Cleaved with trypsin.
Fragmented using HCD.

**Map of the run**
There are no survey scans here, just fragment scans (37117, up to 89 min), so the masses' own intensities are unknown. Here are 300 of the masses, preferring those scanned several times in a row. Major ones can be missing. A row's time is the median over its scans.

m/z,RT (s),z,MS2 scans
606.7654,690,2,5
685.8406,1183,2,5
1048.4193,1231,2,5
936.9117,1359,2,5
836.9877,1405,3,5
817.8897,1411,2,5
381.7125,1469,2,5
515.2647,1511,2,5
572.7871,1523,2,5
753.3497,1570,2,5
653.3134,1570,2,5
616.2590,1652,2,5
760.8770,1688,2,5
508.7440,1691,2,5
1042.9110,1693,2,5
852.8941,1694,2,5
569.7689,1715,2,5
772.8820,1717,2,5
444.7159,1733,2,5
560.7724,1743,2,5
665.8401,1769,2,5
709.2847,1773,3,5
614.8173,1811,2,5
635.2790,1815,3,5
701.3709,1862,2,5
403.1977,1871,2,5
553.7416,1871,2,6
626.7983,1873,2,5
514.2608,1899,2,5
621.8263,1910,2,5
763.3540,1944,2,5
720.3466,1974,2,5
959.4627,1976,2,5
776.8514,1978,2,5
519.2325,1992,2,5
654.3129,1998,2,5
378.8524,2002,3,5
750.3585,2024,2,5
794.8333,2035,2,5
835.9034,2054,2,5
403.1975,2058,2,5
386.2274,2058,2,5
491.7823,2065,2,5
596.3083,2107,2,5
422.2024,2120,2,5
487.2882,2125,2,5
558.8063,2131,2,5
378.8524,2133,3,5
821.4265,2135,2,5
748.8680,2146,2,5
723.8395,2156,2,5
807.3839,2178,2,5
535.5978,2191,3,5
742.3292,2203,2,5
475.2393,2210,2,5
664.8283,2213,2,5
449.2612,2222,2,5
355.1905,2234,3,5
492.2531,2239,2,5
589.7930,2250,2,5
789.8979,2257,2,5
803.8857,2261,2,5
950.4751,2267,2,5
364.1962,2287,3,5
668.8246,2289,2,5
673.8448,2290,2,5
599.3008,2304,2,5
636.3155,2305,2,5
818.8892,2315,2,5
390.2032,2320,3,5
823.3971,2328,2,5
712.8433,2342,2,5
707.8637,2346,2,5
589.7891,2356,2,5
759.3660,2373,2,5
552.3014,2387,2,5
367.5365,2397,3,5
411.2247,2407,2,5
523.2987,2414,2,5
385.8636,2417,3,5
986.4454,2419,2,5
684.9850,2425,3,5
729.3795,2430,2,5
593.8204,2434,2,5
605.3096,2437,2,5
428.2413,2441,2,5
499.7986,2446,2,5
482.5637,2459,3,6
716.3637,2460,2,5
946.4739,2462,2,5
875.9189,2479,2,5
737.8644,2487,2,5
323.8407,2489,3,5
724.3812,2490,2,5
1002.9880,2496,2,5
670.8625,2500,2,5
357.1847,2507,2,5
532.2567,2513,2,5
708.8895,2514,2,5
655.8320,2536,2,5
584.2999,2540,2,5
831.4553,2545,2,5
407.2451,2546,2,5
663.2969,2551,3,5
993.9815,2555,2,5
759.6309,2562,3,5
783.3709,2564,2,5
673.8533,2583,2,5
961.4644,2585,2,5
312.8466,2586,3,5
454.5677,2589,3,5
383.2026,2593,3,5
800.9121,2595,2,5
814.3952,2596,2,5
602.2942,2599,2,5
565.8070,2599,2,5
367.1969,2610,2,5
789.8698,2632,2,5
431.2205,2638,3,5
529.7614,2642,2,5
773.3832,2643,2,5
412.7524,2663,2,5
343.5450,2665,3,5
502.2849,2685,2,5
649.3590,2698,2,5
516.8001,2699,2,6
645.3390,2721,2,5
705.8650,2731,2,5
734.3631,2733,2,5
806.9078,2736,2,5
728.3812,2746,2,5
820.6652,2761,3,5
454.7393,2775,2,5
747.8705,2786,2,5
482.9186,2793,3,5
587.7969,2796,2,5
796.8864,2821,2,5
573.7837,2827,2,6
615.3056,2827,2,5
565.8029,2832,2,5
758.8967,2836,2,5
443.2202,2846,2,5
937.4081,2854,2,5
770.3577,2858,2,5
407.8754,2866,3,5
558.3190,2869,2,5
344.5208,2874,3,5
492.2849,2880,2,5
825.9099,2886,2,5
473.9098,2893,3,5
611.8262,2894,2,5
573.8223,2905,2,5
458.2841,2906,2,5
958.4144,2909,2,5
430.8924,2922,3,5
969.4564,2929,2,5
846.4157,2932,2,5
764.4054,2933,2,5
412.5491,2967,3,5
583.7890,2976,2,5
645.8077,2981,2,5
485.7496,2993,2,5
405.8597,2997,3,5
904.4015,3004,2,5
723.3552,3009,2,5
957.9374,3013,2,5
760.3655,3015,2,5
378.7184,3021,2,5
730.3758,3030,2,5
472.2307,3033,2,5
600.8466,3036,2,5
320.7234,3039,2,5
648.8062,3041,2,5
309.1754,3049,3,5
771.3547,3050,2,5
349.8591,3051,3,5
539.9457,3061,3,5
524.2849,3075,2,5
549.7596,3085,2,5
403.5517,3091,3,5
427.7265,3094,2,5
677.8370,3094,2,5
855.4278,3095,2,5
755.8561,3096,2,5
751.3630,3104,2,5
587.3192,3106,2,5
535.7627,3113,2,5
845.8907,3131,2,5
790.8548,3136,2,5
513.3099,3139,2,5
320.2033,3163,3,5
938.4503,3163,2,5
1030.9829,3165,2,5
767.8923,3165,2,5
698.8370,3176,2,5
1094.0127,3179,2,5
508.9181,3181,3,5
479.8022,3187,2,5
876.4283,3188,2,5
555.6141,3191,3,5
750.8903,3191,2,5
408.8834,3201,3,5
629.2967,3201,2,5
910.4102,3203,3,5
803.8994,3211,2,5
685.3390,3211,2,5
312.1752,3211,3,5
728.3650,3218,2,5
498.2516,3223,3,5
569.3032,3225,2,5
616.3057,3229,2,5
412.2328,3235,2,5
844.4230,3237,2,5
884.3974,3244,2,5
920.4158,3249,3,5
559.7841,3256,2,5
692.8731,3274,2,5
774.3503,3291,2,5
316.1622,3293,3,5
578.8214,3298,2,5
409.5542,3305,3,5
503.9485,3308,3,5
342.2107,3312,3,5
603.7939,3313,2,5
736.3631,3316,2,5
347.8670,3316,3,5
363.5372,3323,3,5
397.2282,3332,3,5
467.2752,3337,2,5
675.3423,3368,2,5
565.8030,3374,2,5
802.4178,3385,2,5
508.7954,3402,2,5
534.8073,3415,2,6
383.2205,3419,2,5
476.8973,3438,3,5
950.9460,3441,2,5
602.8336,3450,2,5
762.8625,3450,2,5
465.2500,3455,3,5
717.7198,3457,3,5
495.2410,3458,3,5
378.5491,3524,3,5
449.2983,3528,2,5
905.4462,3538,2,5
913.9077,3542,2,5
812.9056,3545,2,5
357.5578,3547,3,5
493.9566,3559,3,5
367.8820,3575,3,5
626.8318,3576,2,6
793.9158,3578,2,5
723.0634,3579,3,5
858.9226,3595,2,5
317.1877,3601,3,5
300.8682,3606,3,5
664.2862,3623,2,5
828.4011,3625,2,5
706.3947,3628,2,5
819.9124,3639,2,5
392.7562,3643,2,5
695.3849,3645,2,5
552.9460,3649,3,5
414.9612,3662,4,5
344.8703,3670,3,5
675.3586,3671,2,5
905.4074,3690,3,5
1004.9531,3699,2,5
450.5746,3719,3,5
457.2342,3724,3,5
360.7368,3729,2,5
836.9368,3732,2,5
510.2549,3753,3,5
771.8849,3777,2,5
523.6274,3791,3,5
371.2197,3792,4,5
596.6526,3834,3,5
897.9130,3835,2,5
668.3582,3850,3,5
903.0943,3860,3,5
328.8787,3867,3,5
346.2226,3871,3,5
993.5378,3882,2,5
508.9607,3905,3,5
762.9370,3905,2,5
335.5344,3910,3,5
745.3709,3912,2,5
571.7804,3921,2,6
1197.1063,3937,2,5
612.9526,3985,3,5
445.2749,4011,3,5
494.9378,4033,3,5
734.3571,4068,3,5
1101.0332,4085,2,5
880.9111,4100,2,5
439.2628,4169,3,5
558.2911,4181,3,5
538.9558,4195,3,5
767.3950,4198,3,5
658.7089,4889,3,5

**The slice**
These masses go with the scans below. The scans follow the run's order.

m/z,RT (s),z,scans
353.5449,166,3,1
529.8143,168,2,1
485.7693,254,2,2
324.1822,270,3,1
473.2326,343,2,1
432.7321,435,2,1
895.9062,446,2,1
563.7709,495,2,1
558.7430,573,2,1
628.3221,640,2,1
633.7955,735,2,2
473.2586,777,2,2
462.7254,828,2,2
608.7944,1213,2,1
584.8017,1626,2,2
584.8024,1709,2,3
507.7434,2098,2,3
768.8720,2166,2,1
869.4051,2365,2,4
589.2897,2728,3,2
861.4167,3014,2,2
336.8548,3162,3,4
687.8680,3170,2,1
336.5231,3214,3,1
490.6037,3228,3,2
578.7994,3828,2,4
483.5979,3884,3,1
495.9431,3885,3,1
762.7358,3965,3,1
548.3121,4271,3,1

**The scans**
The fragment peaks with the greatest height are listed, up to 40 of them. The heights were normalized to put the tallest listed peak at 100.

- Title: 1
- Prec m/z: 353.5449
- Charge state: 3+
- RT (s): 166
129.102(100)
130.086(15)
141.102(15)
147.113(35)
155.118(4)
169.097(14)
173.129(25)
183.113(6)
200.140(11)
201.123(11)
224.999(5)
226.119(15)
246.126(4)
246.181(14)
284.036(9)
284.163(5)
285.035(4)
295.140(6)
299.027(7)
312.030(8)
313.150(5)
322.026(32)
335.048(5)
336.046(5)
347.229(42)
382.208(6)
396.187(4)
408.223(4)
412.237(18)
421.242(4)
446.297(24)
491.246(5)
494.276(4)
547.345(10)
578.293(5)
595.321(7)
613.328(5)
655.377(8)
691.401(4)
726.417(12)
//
Sequences that fit:
1. AKPAGSTVTVK (very strong)
Ion assignments: 147.113 [y1], 246.181 [y2], 347.229 [y3], 446.297 [y4], 547.345 [y5], 691.401 [y7], 200.140 [b2], 613.328 [b7], 129.102 [y1-H2O], 130.086 [y1-NH3], 421.242 [y9-H2O++], 183.113 [b2-NH3], 408.223 [b5-NH3], 494.276 [b6-H2O], 595.321 [b7-H2O], 226.119 [PAG internal], 313.150 [PAGS internal]

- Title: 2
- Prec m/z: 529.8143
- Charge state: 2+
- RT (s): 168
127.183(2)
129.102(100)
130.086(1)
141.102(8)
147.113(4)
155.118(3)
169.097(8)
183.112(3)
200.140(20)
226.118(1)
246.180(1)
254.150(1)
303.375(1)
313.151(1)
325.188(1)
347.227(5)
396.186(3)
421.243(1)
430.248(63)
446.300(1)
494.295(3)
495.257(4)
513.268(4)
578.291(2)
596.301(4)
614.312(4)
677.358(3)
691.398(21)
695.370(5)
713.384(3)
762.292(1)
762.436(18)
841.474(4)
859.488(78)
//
Same neutral mass as scan 1, at another charge and at about the same time. Recurring here: that scan's b2, y1, y2, y3, y4 and y7.
Sequences that fit:
1. AKPAGSTVTVK (very strong)
Ion assignments: 147.113 [y1], 246.180 [y2], 347.227 [y3], 446.300 [y4], 691.398 [y7], 762.436 [y8], 859.488 [y9], 430.248 [y9++], 494.295 [y10++], 200.140 [b2], 129.102 [y1-H2O], 130.086 [y1-NH3], 841.474 [y9-H2O], 421.243 [y9-H2O++], 183.112 [b2-NH3], 495.257 [b6-NH3], 596.301 [b7-NH3], 695.370 [b8-NH3], 141.102 [PA-CO internal], 169.097 [PA internal], 226.118 [PAG internal], 313.151 [PAGS internal], 513.268 [PAGSTV internal]

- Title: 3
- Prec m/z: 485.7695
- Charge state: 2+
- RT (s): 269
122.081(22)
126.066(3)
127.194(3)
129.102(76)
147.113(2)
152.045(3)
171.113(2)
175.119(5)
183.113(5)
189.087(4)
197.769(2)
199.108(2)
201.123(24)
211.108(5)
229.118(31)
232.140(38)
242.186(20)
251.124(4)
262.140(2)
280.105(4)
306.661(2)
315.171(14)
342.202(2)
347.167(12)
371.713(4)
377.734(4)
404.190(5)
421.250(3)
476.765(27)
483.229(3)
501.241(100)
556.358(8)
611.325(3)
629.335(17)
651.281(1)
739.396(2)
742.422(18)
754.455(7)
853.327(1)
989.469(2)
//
Sequences that fit:
1. EVIKPGN(deam)GR (very strong)
Ion assignments: 175.119 [y1], 232.140 [y2], 347.167 [y3], 404.190 [y4], 501.241 [y5], 251.124 [y5++], 629.335 [y6], 315.171 [y6++], 742.422 [y7], 371.713 [y7++], 421.250 [y8++], 229.118 [b2], 342.202 [b3], 739.396 [b7], 306.661 [y6-NH3++], 211.108 [b2-H2O], 201.123 [a2], 476.765 [parent-H2O++], 242.186 [IK internal]

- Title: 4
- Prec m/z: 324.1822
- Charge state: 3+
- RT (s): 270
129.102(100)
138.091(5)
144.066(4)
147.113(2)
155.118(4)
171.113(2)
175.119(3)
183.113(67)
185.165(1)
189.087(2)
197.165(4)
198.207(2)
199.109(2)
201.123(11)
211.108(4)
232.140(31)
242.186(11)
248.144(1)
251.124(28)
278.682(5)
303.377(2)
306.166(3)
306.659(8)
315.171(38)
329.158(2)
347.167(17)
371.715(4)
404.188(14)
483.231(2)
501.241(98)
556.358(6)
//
The same neutral mass as scan 3, in a different charge state and at about the same time. Recurring here: scan 3's y1, y2, y3, y4, y5, y5++, y6++ and y7++.
Sequences that fit:
1. EVIKPGN(deam)GR (very strong)
Ion assignments: 175.119 [y1], 232.140 [y2], 347.167 [y3], 404.188 [y4], 501.241 [y5], 251.124 [y5++], 315.171 [y6++], 371.715 [y7++], 248.144 [y7+++], 329.158 [y3-H2O], 306.659 [y6-NH3++], 211.108 [b2-H2O], 201.123 [a2], 242.186 [IK internal]

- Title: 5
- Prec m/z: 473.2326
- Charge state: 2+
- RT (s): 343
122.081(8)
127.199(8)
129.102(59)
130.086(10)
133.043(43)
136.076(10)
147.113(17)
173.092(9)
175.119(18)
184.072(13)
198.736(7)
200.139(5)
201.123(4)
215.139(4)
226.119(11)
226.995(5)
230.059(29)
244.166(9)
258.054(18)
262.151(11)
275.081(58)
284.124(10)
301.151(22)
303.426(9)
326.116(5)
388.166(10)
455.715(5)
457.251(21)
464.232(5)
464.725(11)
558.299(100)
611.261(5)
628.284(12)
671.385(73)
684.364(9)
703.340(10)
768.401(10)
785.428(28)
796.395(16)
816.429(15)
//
Sequences that fit:
1. C(cam)NITRPQG (very strong)
Ion assignments: 301.151 [y3], 457.251 [y4], 558.299 [y5], 671.385 [y6], 785.428 [y7], 275.081 [b2], 388.166 [b3], 284.124 [y3-NH3], 768.401 [y7-NH3], 258.054 [b2-NH3], 628.284 [b5-NH3], 133.043 [a1], 464.232 [parent-H2O++], 464.725 [parent-NH3++], 215.139 [IT internal], 226.119 [PQ internal]

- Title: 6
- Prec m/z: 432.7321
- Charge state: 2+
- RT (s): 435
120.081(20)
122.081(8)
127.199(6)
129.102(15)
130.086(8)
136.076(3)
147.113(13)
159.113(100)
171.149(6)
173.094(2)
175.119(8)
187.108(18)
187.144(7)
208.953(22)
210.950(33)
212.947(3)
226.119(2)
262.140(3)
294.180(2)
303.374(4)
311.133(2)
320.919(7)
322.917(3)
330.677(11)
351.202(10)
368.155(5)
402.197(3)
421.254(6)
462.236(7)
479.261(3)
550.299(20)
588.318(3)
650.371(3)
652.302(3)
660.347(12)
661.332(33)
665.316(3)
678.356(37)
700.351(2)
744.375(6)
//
Sequences that fit:
1. SVQAQGFK (very strong)
Ion assignments: 147.113 [y1], 294.180 [y2], 351.202 [y3], 479.261 [y4], 550.299 [y5], 678.356 [y6], 187.108 [b2], 129.102 [y1-H2O], 130.086 [y1-NH3], 462.236 [y4-NH3], 661.332 [y6-NH3], 159.113 [a2], 120.081 [imm(F)]

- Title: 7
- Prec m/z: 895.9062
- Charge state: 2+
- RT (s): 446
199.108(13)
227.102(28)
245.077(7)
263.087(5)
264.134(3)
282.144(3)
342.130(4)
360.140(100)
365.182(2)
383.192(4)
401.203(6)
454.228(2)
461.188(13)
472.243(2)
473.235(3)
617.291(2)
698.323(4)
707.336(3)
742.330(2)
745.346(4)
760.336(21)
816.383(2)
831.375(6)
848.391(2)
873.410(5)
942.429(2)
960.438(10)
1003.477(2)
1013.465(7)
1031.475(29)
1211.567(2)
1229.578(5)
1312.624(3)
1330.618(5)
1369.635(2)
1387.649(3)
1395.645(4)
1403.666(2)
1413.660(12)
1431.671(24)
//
Sequences that fit:
1. ASGKEGSQSGAAPTTTPED (very strong)
Ion assignments: 263.087 [y2], 360.140 [y3], 461.188 [y4], 760.336 [y7], 831.375 [y8], 473.235 [b5], 617.291 [b7], 745.346 [b8], 960.438 [b11], 1031.475 [b12], 1229.578 [b14], 1330.618 [b15], 1431.671 [b16], 245.077 [y2-H2O], 342.130 [y3-H2O], 742.330 [y7-H2O], 942.429 [b11-H2O], 1013.465 [b12-H2O], 1211.567 [b14-H2O], 1312.624 [b15-H2O], 1413.660 [b16-H2O], 707.336 [b16-H2O++], 1003.477 [a12], 1403.666 [a16], 199.108 [PT internal], 227.102 [PE internal], 401.203 [PTTT internal]

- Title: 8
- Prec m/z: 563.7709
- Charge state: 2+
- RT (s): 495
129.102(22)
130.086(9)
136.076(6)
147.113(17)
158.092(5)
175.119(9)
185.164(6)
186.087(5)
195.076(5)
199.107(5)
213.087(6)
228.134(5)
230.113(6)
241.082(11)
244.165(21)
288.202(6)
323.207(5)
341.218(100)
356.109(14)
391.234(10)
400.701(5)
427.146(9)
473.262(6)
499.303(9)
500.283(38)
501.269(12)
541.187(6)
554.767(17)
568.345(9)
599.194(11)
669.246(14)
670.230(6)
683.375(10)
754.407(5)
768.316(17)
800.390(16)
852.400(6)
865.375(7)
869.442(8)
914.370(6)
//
Sequences that fit:
1. QEDAN(deam)GAVPPK (very strong)
Ion assignments: 147.113 [y1], 244.165 [y2], 341.218 [y3], 568.345 [y6], 683.375 [y7], 754.407 [y8], 869.442 [y9], 129.102 [y1-H2O], 130.086 [y1-NH3], 323.207 [y3-H2O], 241.082 [b2-NH3], 356.109 [b3-NH3], 427.146 [b4-NH3], 541.187 [b5-H2O], 599.194 [b6-NH3], 669.246 [b7-H2O], 670.230 [b7-NH3], 768.316 [b8-H2O], 865.375 [b9-H2O], 230.113 [a2], 554.767 [parent-H2O++], 228.134 [GAV internal]

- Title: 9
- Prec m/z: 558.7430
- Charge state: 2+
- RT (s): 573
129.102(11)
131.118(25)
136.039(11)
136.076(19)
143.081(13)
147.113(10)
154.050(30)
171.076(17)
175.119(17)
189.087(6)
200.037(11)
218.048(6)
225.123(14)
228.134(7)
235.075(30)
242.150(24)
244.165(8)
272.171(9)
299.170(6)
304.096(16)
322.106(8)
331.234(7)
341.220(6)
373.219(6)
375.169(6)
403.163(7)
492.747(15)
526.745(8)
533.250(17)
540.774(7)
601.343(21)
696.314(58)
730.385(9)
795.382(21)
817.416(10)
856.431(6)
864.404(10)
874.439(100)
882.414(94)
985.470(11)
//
Sequences that fit:
1. SM(ox)SVYC(cam)TPR (very strong)
Ion assignments: 175.119 [y1], 272.171 [y2], 373.219 [y3], 533.250 [y4], 696.314 [y5], 795.382 [y6], 882.414 [y7], 235.075 [b2], 322.106 [b3], 864.404 [y7-H2O], 171.076 [b2-CH4SO], 304.096 [b3-H2O], 403.163 [b4-H2O], 526.745 [parent-CH4SO++], 136.076 [imm(Y)]

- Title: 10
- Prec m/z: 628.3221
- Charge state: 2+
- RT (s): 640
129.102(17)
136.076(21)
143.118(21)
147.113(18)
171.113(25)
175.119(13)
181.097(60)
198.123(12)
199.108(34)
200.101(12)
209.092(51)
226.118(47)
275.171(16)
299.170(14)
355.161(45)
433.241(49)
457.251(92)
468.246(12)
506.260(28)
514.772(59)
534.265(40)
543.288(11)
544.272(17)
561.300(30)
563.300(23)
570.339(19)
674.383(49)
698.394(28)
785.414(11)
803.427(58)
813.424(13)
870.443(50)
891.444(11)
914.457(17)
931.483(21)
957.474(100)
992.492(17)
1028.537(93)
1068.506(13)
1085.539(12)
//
Sequences that fit:
1. VAQSGDQLPNAR (very strong)
Ion assignments: 175.119 [y1], 457.251 [y4], 570.339 [y5], 698.394 [y6], 813.424 [y7], 870.443 [y8], 957.474 [y9], 1085.539 [y10], 171.113 [b2], 299.170 [b3], 1068.506 [y10-NH3], 534.265 [y10-H2O++], 143.118 [a2]

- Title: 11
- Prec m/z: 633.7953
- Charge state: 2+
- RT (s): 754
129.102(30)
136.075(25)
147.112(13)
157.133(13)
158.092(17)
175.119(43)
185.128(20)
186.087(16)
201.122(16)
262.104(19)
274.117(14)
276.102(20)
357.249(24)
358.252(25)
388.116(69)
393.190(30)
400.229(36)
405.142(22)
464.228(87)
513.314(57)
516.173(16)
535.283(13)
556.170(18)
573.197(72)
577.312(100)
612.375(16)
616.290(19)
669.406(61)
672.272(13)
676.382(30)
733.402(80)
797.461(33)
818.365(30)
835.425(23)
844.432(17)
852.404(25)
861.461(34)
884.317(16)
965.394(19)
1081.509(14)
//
Sequences that fit:
1. EEM(ox)QGVIAAM(ox)R (very strong)
Ion assignments: 175.119 [y1], 393.190 [y3], 464.228 [y4], 577.312 [y5], 676.382 [y6], 733.402 [y7], 861.461 [y8], 158.092 [y1-NH3], 400.229 [y4-CH4SO], 513.314 [y5-CH4SO], 669.406 [y7-CH4SO], 797.461 [y8-CH4SO], 844.432 [y8-NH3], 388.116 [b3-H2O], 516.173 [b4-H2O], 573.197 [b5-H2O], 672.272 [b6-H2O], 157.133 [IA-CO internal], 185.128 [IA internal], 186.087 [QG internal], 276.102 [M(ox)Q internal], 405.142 [EM(ox)Q internal]

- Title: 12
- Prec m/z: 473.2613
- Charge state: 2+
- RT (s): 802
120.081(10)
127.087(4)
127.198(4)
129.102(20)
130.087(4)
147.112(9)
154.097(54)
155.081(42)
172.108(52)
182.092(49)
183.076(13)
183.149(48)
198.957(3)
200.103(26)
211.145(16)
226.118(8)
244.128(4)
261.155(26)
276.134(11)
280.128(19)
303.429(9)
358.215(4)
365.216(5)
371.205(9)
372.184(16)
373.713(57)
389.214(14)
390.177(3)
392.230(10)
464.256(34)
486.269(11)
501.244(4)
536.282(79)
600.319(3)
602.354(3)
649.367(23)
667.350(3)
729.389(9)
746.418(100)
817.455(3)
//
Sequences that fit:
1. QAPIFQNK (very strong)
Ion assignments: 147.112 [y1], 261.155 [y2], 389.214 [y3], 536.282 [y4], 649.367 [y5], 746.418 [y6], 373.713 [y6++], 817.455 [y7], 200.103 [b2], 129.102 [y1-H2O], 130.087 [y1-NH3], 244.128 [y2-NH3], 371.205 [y3-H2O], 372.184 [y3-NH3], 729.389 [y6-NH3], 182.092 [b2-H2O], 183.076 [b2-NH3], 280.128 [b3-NH3], 392.230 [b4-H2O], 667.350 [b6-H2O], 172.108 [a2], 464.256 [parent-H2O++], 183.149 [PI-CO internal], 211.145 [PI internal], 276.134 [FQ internal], 358.215 [PIF internal], 390.177 [FQN internal], 486.269 [PIFQ internal], 120.081 [imm(F)]

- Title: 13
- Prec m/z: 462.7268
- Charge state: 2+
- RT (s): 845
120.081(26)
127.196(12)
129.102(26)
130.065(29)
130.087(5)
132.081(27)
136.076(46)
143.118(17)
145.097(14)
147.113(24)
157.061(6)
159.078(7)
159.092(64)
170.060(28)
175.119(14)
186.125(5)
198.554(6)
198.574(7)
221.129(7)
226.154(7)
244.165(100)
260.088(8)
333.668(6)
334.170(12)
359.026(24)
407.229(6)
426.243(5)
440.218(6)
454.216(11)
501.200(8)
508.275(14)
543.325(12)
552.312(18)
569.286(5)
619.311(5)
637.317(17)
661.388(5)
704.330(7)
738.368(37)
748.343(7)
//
Sequences that fit:
1. WTETYPK (very strong)
Ion assignments: 147.113 [y1], 244.165 [y2], 407.229 [y3], 508.275 [y4], 637.317 [y5], 738.368 [y6], 129.102 [y1-H2O], 130.087 [y1-NH3], 226.154 [y2-H2O], 619.311 [y5-H2O], 454.216 [parent-NH3++], 136.076 [imm(Y)], 159.092 [imm(W)]

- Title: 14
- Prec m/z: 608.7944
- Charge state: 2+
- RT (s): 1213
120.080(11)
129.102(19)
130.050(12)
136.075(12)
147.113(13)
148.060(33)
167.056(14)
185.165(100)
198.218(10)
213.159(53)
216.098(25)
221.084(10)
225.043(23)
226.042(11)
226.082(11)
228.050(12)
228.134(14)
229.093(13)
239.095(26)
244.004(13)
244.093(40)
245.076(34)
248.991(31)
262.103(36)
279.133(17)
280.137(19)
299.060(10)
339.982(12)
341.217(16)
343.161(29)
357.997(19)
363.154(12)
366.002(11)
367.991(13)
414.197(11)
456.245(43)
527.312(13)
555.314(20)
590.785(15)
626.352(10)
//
Sequences that fit:
1. LVQDVANNTNE (very strong)
Ion assignments: 148.060 [y1], 262.103 [y2], 363.154 [y3], 213.159 [b2], 341.217 [b3], 456.245 [b4], 555.314 [b5], 626.352 [b6], 130.050 [y1-H2O], 244.093 [y2-H2O], 245.076 [y2-NH3], 185.165 [a2], 216.098 [NT internal], 228.134 [VQ internal], 229.093 [NN internal], 343.161 [VQD internal], 414.197 [QDVA internal]

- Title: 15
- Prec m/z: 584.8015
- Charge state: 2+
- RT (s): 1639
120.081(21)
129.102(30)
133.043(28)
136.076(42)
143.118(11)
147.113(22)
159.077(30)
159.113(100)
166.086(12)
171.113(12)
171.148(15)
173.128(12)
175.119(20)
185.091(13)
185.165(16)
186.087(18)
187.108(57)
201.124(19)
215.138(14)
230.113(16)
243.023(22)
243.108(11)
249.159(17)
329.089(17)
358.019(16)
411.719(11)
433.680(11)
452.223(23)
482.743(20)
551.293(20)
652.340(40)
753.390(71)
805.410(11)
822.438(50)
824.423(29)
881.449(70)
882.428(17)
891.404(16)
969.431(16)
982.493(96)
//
Sequences that fit:
1. SVTGATTVNYR (very strong)
Ion assignments: 175.119 [y1], 452.223 [y3], 551.293 [y4], 652.340 [y5], 753.390 [y6], 824.423 [y7], 881.449 [y8], 982.493 [y9], 187.108 [b2], 482.743 [y9-H2O++], 159.113 [a2], 159.077 [TG internal], 173.128 [VT-CO internal], 201.124 [VT internal], 230.113 [TGA internal], 136.076 [imm(Y)]

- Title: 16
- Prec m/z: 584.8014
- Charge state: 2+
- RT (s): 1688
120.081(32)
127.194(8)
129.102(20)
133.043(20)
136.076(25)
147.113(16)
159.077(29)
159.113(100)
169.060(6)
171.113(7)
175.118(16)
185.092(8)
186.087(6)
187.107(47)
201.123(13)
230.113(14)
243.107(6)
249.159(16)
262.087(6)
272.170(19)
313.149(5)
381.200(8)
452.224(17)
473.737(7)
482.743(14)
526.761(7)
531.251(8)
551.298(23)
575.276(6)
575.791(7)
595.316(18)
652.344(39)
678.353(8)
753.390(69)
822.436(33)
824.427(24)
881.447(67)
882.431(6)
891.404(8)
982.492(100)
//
The same precursor as scan 15. Shared peaks include that scan's y1, y3, y4, y5, y6, y7, y8 and y9.
Sequences that fit:
1. SVTGATTVNYR (very strong)
Ion assignments: 175.118 [y1], 452.224 [y3], 551.298 [y4], 652.344 [y5], 753.390 [y6], 824.427 [y7], 881.447 [y8], 982.492 [y9], 187.107 [b2], 482.743 [y9-H2O++], 159.113 [a2], 575.791 [parent-H2O++], 159.077 [TG internal], 201.123 [VT internal], 230.113 [TGA internal], 136.076 [imm(Y)]

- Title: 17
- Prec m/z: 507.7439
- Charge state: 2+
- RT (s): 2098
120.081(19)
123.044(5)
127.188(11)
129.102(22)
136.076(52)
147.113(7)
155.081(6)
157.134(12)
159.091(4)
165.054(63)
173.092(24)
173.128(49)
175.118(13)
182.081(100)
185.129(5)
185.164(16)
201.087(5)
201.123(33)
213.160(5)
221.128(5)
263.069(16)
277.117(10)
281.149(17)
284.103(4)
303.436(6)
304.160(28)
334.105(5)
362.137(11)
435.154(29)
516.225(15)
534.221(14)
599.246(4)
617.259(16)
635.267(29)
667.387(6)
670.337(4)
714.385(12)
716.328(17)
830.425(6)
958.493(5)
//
Sequences that fit: not identified

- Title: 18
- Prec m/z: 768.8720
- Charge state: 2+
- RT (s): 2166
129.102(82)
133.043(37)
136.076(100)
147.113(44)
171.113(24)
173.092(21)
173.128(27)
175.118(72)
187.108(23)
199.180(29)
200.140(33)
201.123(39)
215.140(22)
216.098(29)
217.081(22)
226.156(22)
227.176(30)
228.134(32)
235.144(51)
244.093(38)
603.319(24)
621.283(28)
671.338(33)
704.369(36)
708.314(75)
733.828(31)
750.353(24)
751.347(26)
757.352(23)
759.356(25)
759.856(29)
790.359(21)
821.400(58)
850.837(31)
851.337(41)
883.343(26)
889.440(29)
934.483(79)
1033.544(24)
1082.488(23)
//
Sequences that fit:
1. VDQC(cam)VLISGESGSGK at M+1 (strong)
Ion assignments: 147.113 [y1], 621.283 [y7], 708.314 [y8], 821.400 [y9], 934.483 [y10], 1033.544 [y11], 129.102 [y1-H2O], 187.108 [a2], 759.856 [parent-NH3++], 133.043 [imm(C(cam))]

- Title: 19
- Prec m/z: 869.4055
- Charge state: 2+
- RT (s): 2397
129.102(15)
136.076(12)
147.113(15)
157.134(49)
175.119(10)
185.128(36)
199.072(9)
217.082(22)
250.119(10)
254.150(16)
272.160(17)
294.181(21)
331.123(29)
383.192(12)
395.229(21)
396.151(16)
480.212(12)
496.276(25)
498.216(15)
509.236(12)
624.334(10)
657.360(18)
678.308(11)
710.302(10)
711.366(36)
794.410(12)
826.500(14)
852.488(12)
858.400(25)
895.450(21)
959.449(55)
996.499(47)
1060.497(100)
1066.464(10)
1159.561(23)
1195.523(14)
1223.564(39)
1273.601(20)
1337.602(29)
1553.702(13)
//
Sequences that fit:
1. ALSENYTTM(ox)SQTTFK (very strong)
Ion assignments: 147.113 [y1], 294.181 [y2], 395.229 [y3], 496.276 [y4], 624.334 [y5], 711.366 [y6], 858.400 [y7], 959.449 [y8], 1060.497 [y9], 1223.564 [y10], 1337.602 [y11], 185.128 [b2], 272.160 [b3], 678.308 [b6], 129.102 [y1-H2O], 895.450 [y8-CH4SO], 996.499 [y9-CH4SO], 1159.561 [y10-CH4SO], 1273.601 [y11-CH4SO], 254.150 [b3-H2O], 383.192 [b4-H2O], 498.216 [b5-NH3], 157.134 [a2], 199.072 [SE-H2O internal], 217.082 [SE internal], 331.123 [SEN internal], 480.212 [NYTT internal], 136.076 [imm(Y)]

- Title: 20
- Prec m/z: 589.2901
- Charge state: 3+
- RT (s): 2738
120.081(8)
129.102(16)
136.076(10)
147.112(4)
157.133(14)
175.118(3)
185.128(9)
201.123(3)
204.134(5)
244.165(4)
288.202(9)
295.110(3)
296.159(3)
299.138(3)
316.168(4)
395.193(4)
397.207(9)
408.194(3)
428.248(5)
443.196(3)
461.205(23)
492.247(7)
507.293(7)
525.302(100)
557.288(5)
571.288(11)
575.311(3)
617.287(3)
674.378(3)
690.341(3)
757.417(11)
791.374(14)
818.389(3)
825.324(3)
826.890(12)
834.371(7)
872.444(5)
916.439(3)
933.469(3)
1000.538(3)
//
Sequences that fit:
1. IASDESYKDPTNLQGK (very strong)
Ion assignments: 147.112 [y1], 204.134 [y2], 757.417 [y7], 872.444 [y8], 1000.538 [y9], 690.341 [y12++], 791.374 [y14++], 826.890 [y15++], 185.128 [b2], 129.102 [y1-H2O], 428.248 [y4-NH3], 157.133 [a2], 244.165 [a3], 136.076 [imm(Y)]

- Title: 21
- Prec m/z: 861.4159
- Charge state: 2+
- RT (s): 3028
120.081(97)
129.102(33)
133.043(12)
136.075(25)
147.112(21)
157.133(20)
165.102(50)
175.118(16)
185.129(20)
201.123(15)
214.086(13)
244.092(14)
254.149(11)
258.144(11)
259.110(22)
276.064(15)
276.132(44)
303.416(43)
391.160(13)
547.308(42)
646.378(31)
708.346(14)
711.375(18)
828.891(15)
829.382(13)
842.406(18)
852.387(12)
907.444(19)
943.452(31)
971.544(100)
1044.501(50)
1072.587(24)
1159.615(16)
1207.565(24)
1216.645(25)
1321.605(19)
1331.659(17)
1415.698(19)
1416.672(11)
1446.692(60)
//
Against scan 19, this peptide measures about 15.98 Da lighter. The peaks in common include that scan's b2 and y1. Shifted by that mass: that scan's y7 to 842.406, y8 to 943.452, y9 to 1044.501, y10 to 1207.565, y11 to 1321.605.
Sequences that fit:
1. ALSENYTTMSQTTFK (strong)
Ion assignments: 147.112 [y1], 842.406 [y7], 943.452 [y8], 1044.501 [y9], 1207.565 [y10], 1321.605 [y11], 185.129 [b2], 129.102 [y1-H2O], 254.149 [b3-H2O], 157.133 [a2], 120.081 [imm(F)], 136.075 [imm(Y)]

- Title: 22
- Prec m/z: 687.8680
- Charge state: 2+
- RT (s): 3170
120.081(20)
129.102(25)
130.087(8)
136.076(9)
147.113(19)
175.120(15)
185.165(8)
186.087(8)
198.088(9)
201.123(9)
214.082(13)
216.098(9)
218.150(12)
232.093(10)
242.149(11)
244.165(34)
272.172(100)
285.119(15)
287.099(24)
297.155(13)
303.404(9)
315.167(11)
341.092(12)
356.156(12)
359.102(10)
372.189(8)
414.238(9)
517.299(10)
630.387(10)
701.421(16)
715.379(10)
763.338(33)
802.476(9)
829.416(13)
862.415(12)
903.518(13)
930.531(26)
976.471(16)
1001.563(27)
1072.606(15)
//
Sequences that fit:
1. SGSAAATQAIADIAK (very strong)
Ion assignments: 147.113 [y1], 218.150 [y2], 517.299 [y5], 630.387 [y6], 701.421 [y7], 930.531 [y9], 1001.563 [y10], 1072.606 [y11], 232.093 [b3], 129.102 [y1-H2O], 130.087 [y1-NH3], 201.123 [y2-NH3], 214.082 [b3-H2O], 285.119 [b4-H2O], 356.156 [b5-H2O], 198.088 [GSA-H2O internal], 216.098 [GSA internal], 315.167 [AAAT internal], 372.189 [AATQ internal], 414.238 [TQAI internal]

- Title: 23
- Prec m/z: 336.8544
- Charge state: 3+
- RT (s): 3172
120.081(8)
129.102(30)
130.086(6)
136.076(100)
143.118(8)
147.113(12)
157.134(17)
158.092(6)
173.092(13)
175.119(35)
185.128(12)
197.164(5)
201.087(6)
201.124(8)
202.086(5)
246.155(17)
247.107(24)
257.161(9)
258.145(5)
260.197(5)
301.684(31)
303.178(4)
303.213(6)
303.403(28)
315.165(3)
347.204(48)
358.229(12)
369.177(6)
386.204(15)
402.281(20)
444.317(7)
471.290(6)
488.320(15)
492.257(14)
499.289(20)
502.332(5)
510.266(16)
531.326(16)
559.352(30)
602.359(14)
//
Sequences that fit:
1. EYLAEVKR at M+1 (very strong)
Ion assignments: 175.119 [y1], 303.213 [y2], 402.281 [y3], 531.326 [y4], 602.359 [y5], 301.684 [y5++], 358.229 [y6++], 158.092 [y1-NH3], 257.161 [y4-H2O++], 136.076 [imm(Y)]

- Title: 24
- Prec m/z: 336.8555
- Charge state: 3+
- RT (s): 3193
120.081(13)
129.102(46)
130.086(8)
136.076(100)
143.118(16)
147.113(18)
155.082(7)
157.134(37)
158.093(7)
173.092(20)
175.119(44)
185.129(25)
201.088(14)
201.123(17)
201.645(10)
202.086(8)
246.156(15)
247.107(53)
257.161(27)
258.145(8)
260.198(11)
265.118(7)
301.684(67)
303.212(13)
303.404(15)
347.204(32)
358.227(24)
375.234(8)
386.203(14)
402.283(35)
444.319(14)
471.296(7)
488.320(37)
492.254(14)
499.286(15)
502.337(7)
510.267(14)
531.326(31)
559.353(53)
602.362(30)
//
Sequences that fit:
1. EYLAEVKR at M+1 (very strong)
Ion assignments: 175.119 [y1], 303.212 [y2], 402.283 [y3], 201.645 [y3++], 531.326 [y4], 602.362 [y5], 301.684 [y5++], 358.227 [y6++], 158.093 [y1-NH3], 257.161 [y4-H2O++], 265.118 [a2], 157.134 [LA-CO internal], 173.092 [AE-CO internal], 185.129 [LA internal], 201.088 [AE internal], 136.076 [imm(Y)]

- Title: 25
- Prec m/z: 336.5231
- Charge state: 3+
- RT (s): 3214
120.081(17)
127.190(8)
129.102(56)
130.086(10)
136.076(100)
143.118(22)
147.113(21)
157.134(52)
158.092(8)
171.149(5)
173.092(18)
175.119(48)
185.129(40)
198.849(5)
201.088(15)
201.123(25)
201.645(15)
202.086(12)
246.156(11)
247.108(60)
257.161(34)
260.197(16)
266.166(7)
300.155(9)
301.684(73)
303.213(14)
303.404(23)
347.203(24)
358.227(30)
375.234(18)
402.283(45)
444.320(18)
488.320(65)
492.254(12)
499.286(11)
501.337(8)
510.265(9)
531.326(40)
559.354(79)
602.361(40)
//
Sequences that fit:
1. EYLAEVKR (strong)
Ion assignments: 175.119 [y1], 303.213 [y2], 402.283 [y3], 201.645 [y3++], 531.326 [y4], 266.166 [y4++], 602.361 [y5], 301.684 [y5++], 358.227 [y6++], 158.092 [y1-NH3], 257.161 [y4-H2O++], 157.134 [LA-CO internal], 173.092 [AE-CO internal], 185.129 [LA internal], 201.088 [AE internal], 300.155 [AEV internal], 136.076 [imm(Y)]

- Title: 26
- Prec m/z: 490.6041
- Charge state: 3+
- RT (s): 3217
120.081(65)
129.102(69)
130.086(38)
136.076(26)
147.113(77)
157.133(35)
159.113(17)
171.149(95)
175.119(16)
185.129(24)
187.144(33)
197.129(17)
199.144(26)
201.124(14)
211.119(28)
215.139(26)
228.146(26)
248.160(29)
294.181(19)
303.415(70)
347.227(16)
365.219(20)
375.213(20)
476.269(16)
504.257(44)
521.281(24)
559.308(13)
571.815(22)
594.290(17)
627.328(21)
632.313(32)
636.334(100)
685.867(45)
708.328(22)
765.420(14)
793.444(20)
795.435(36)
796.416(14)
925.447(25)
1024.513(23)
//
Sequences that fit:
1. VVELQGREPDVTK (very strong)
Ion assignments: 147.113 [y1], 248.160 [y2], 347.227 [y3], 559.308 [y5], 571.815 [y10++], 636.334 [y11++], 685.867 [y12++], 199.144 [b2], 129.102 [y1-H2O], 130.086 [y1-NH3], 627.328 [y11-H2O++], 765.420 [b7-NH3], 171.149 [a2]
Likely co-fragmented peptide: ARFEQENNDAFK (3+, m/z 490.23): 228.146 [b2], 294.181 [y2], 365.219 [y3], 375.213 [b3], 504.257 [b4], 594.290 [y5], 632.313 [b5], 708.328 [y6]

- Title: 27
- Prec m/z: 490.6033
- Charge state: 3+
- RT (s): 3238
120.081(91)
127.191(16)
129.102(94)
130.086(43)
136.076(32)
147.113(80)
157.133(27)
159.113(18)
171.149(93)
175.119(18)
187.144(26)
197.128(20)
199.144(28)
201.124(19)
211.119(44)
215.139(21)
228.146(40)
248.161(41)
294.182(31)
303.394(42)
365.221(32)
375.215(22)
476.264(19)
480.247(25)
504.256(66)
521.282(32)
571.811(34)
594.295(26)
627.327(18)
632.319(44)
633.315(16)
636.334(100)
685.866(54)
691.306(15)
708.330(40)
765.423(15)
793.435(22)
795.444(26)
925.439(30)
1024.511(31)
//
Same precursor as scan 26 and at about the same time. Shared peaks include scan 26's b2, y1, y2, y10++, y11++ and y12++.
Sequences that fit:
1. VVELQGREPDVTK (strong)
Ion assignments: 147.113 [y1], 248.161 [y2], 571.811 [y10++], 636.334 [y11++], 685.866 [y12++], 199.144 [b2], 129.102 [y1-H2O], 130.086 [y1-NH3], 627.327 [y11-H2O++], 765.423 [b7-NH3], 171.149 [a2]
Likely co-fragmented peptide: ARFEQENNDAFK (3+, m/z 490.23): 228.146 [b2], 294.182 [y2], 365.221 [y3], 375.215 [b3], 480.247 [y4], 504.256 [b4], 708.330 [y6]

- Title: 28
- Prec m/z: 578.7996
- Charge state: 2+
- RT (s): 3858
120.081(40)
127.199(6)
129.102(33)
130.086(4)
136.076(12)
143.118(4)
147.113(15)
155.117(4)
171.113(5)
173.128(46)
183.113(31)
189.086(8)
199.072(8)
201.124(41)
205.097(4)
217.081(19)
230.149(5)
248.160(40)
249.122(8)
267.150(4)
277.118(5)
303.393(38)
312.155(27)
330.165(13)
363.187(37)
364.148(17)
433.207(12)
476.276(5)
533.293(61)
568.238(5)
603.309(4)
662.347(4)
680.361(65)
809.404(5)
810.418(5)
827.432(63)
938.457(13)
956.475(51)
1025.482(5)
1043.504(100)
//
Sequences that fit:
1. ISEFFGIDTK (very strong)
Ion assignments: 147.113 [y1], 248.160 [y2], 363.187 [y3], 476.276 [y4], 533.293 [y5], 267.150 [y5++], 680.361 [y6], 827.432 [y7], 956.475 [y8], 1043.504 [y9], 201.124 [b2], 330.165 [b3], 129.102 [y1-H2O], 130.086 [y1-NH3], 230.149 [y2-H2O], 662.347 [y6-H2O], 938.457 [y8-H2O], 183.113 [b2-H2O], 312.155 [b3-H2O], 173.128 [a2], 143.118 [GI-CO internal], 171.113 [GI internal], 189.086 [SE-CO internal], 199.072 [SE-H2O internal], 205.097 [FG internal], 217.081 [SE internal], 249.122 [EF-CO internal], 277.118 [EF internal], 364.148 [SEF internal], 433.207 [FGID internal], 120.081 [imm(F)]

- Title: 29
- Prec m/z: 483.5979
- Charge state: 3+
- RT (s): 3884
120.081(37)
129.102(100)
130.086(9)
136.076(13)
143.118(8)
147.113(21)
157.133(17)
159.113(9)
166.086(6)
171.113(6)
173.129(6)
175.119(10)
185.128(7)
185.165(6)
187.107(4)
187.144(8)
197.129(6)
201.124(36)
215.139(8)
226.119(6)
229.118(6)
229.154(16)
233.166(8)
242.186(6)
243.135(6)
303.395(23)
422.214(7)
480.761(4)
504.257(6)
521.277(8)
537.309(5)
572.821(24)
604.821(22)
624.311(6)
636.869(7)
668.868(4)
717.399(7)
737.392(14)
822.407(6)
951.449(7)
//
Sequences that fit: no reliable match

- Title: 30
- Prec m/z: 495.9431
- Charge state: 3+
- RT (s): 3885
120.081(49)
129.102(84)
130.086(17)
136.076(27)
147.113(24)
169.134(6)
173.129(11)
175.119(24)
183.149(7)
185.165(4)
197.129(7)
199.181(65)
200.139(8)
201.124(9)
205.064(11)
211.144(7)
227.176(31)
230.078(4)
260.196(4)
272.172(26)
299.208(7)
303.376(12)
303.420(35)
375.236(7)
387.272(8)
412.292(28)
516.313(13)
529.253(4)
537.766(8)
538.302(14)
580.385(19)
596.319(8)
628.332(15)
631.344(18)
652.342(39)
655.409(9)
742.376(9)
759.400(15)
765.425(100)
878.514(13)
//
Sequences that fit:
1. KGLIPAM(ox)QDEVIR (very strong)
Ion assignments: 175.119 [y1], 387.272 [y3], 516.313 [y4], 631.344 [y5], 759.400 [y6], 537.766 [y9++], 299.208 [b3], 412.292 [b4], 580.385 [b6], 742.376 [y6-NH3], 529.253 [y9-NH3++]

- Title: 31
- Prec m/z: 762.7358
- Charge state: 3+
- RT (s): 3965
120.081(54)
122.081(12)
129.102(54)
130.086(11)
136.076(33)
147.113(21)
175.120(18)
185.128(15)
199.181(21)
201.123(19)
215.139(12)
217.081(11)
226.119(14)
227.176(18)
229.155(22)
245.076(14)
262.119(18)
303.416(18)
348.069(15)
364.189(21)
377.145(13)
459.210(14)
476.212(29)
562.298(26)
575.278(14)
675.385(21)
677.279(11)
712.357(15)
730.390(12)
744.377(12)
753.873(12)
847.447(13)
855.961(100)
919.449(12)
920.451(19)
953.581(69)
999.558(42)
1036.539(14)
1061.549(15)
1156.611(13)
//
Sequences that fit:
1. VDFNVPQDKKDPNIITNTAR at M+1 (strong)
Ion assignments: 175.120 [y1], 562.298 [y5], 675.385 [y6], 999.558 [y9], 855.961 [y15++], 476.212 [b4], 575.278 [b5], 847.447 [y15-NH3++], 377.145 [DFN internal], 120.081 [imm(F)]

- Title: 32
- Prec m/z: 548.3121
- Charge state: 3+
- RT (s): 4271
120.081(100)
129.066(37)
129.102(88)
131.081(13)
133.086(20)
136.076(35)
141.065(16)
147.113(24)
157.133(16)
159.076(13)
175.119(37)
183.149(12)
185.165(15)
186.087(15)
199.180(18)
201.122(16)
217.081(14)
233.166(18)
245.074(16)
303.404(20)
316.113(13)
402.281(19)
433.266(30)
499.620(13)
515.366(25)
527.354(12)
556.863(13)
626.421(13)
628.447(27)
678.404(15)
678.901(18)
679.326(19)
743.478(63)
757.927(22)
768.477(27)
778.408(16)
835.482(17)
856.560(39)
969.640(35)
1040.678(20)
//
Sequences that fit:
1. GAGTDEAALIDILVKR at M+1 (strong)
Ion assignments: 175.119 [y1], 402.281 [y3], 515.366 [y4], 628.447 [y5], 743.478 [y6], 856.560 [y7], 969.640 [y8], 1040.678 [y9], 678.404 [y12++], 129.066 [b2], 186.087 [b3], 316.113 [DEA internal], 678.901 [y12++ 13C]

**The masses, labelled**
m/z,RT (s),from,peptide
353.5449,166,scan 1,AKPAGSTVTVK
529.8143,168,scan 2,AKPAGSTVTVK
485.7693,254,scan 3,EVIKPGN(deam)GR
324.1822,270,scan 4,EVIKPGN(deam)GR
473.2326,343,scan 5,C(cam)NITRPQG
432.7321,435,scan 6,SVQAQGFK
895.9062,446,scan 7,ASGKEGSQSGAAPTTTPED
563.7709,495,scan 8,QEDAN(deam)GAVPPK
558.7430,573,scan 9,SM(ox)SVYC(cam)TPR
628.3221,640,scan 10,VAQSGDQLPNAR
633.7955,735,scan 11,EEM(ox)QGVIAAM(ox)R
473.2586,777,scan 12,QAPIFQNK
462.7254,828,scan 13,WTETYPK
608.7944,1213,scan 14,LVQDVANNTNE
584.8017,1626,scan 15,SVTGATTVNYR
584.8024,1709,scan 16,SVTGATTVNYR
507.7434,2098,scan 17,unassigned
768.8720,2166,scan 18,VDQC(cam)VLISGESGSGK at M+1
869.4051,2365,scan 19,ALSENYTTM(ox)SQTTFK
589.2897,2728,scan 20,IASDESYKDPTNLQGK
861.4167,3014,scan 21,ALSENYTTMSQTTFK
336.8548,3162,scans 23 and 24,EYLAEVKR at M+1
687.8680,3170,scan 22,SGSAAATQAIADIAK
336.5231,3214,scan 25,EYLAEVKR
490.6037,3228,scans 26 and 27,VVELQGREPDVTK
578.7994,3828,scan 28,ISEFFGIDTK
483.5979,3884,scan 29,unassigned
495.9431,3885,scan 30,KGLIPAM(ox)QDEVIR
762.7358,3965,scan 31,VDFNVPQDKKDPNIITNTAR at M+1
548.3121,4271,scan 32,GAGTDEAALIDILVKR at M+1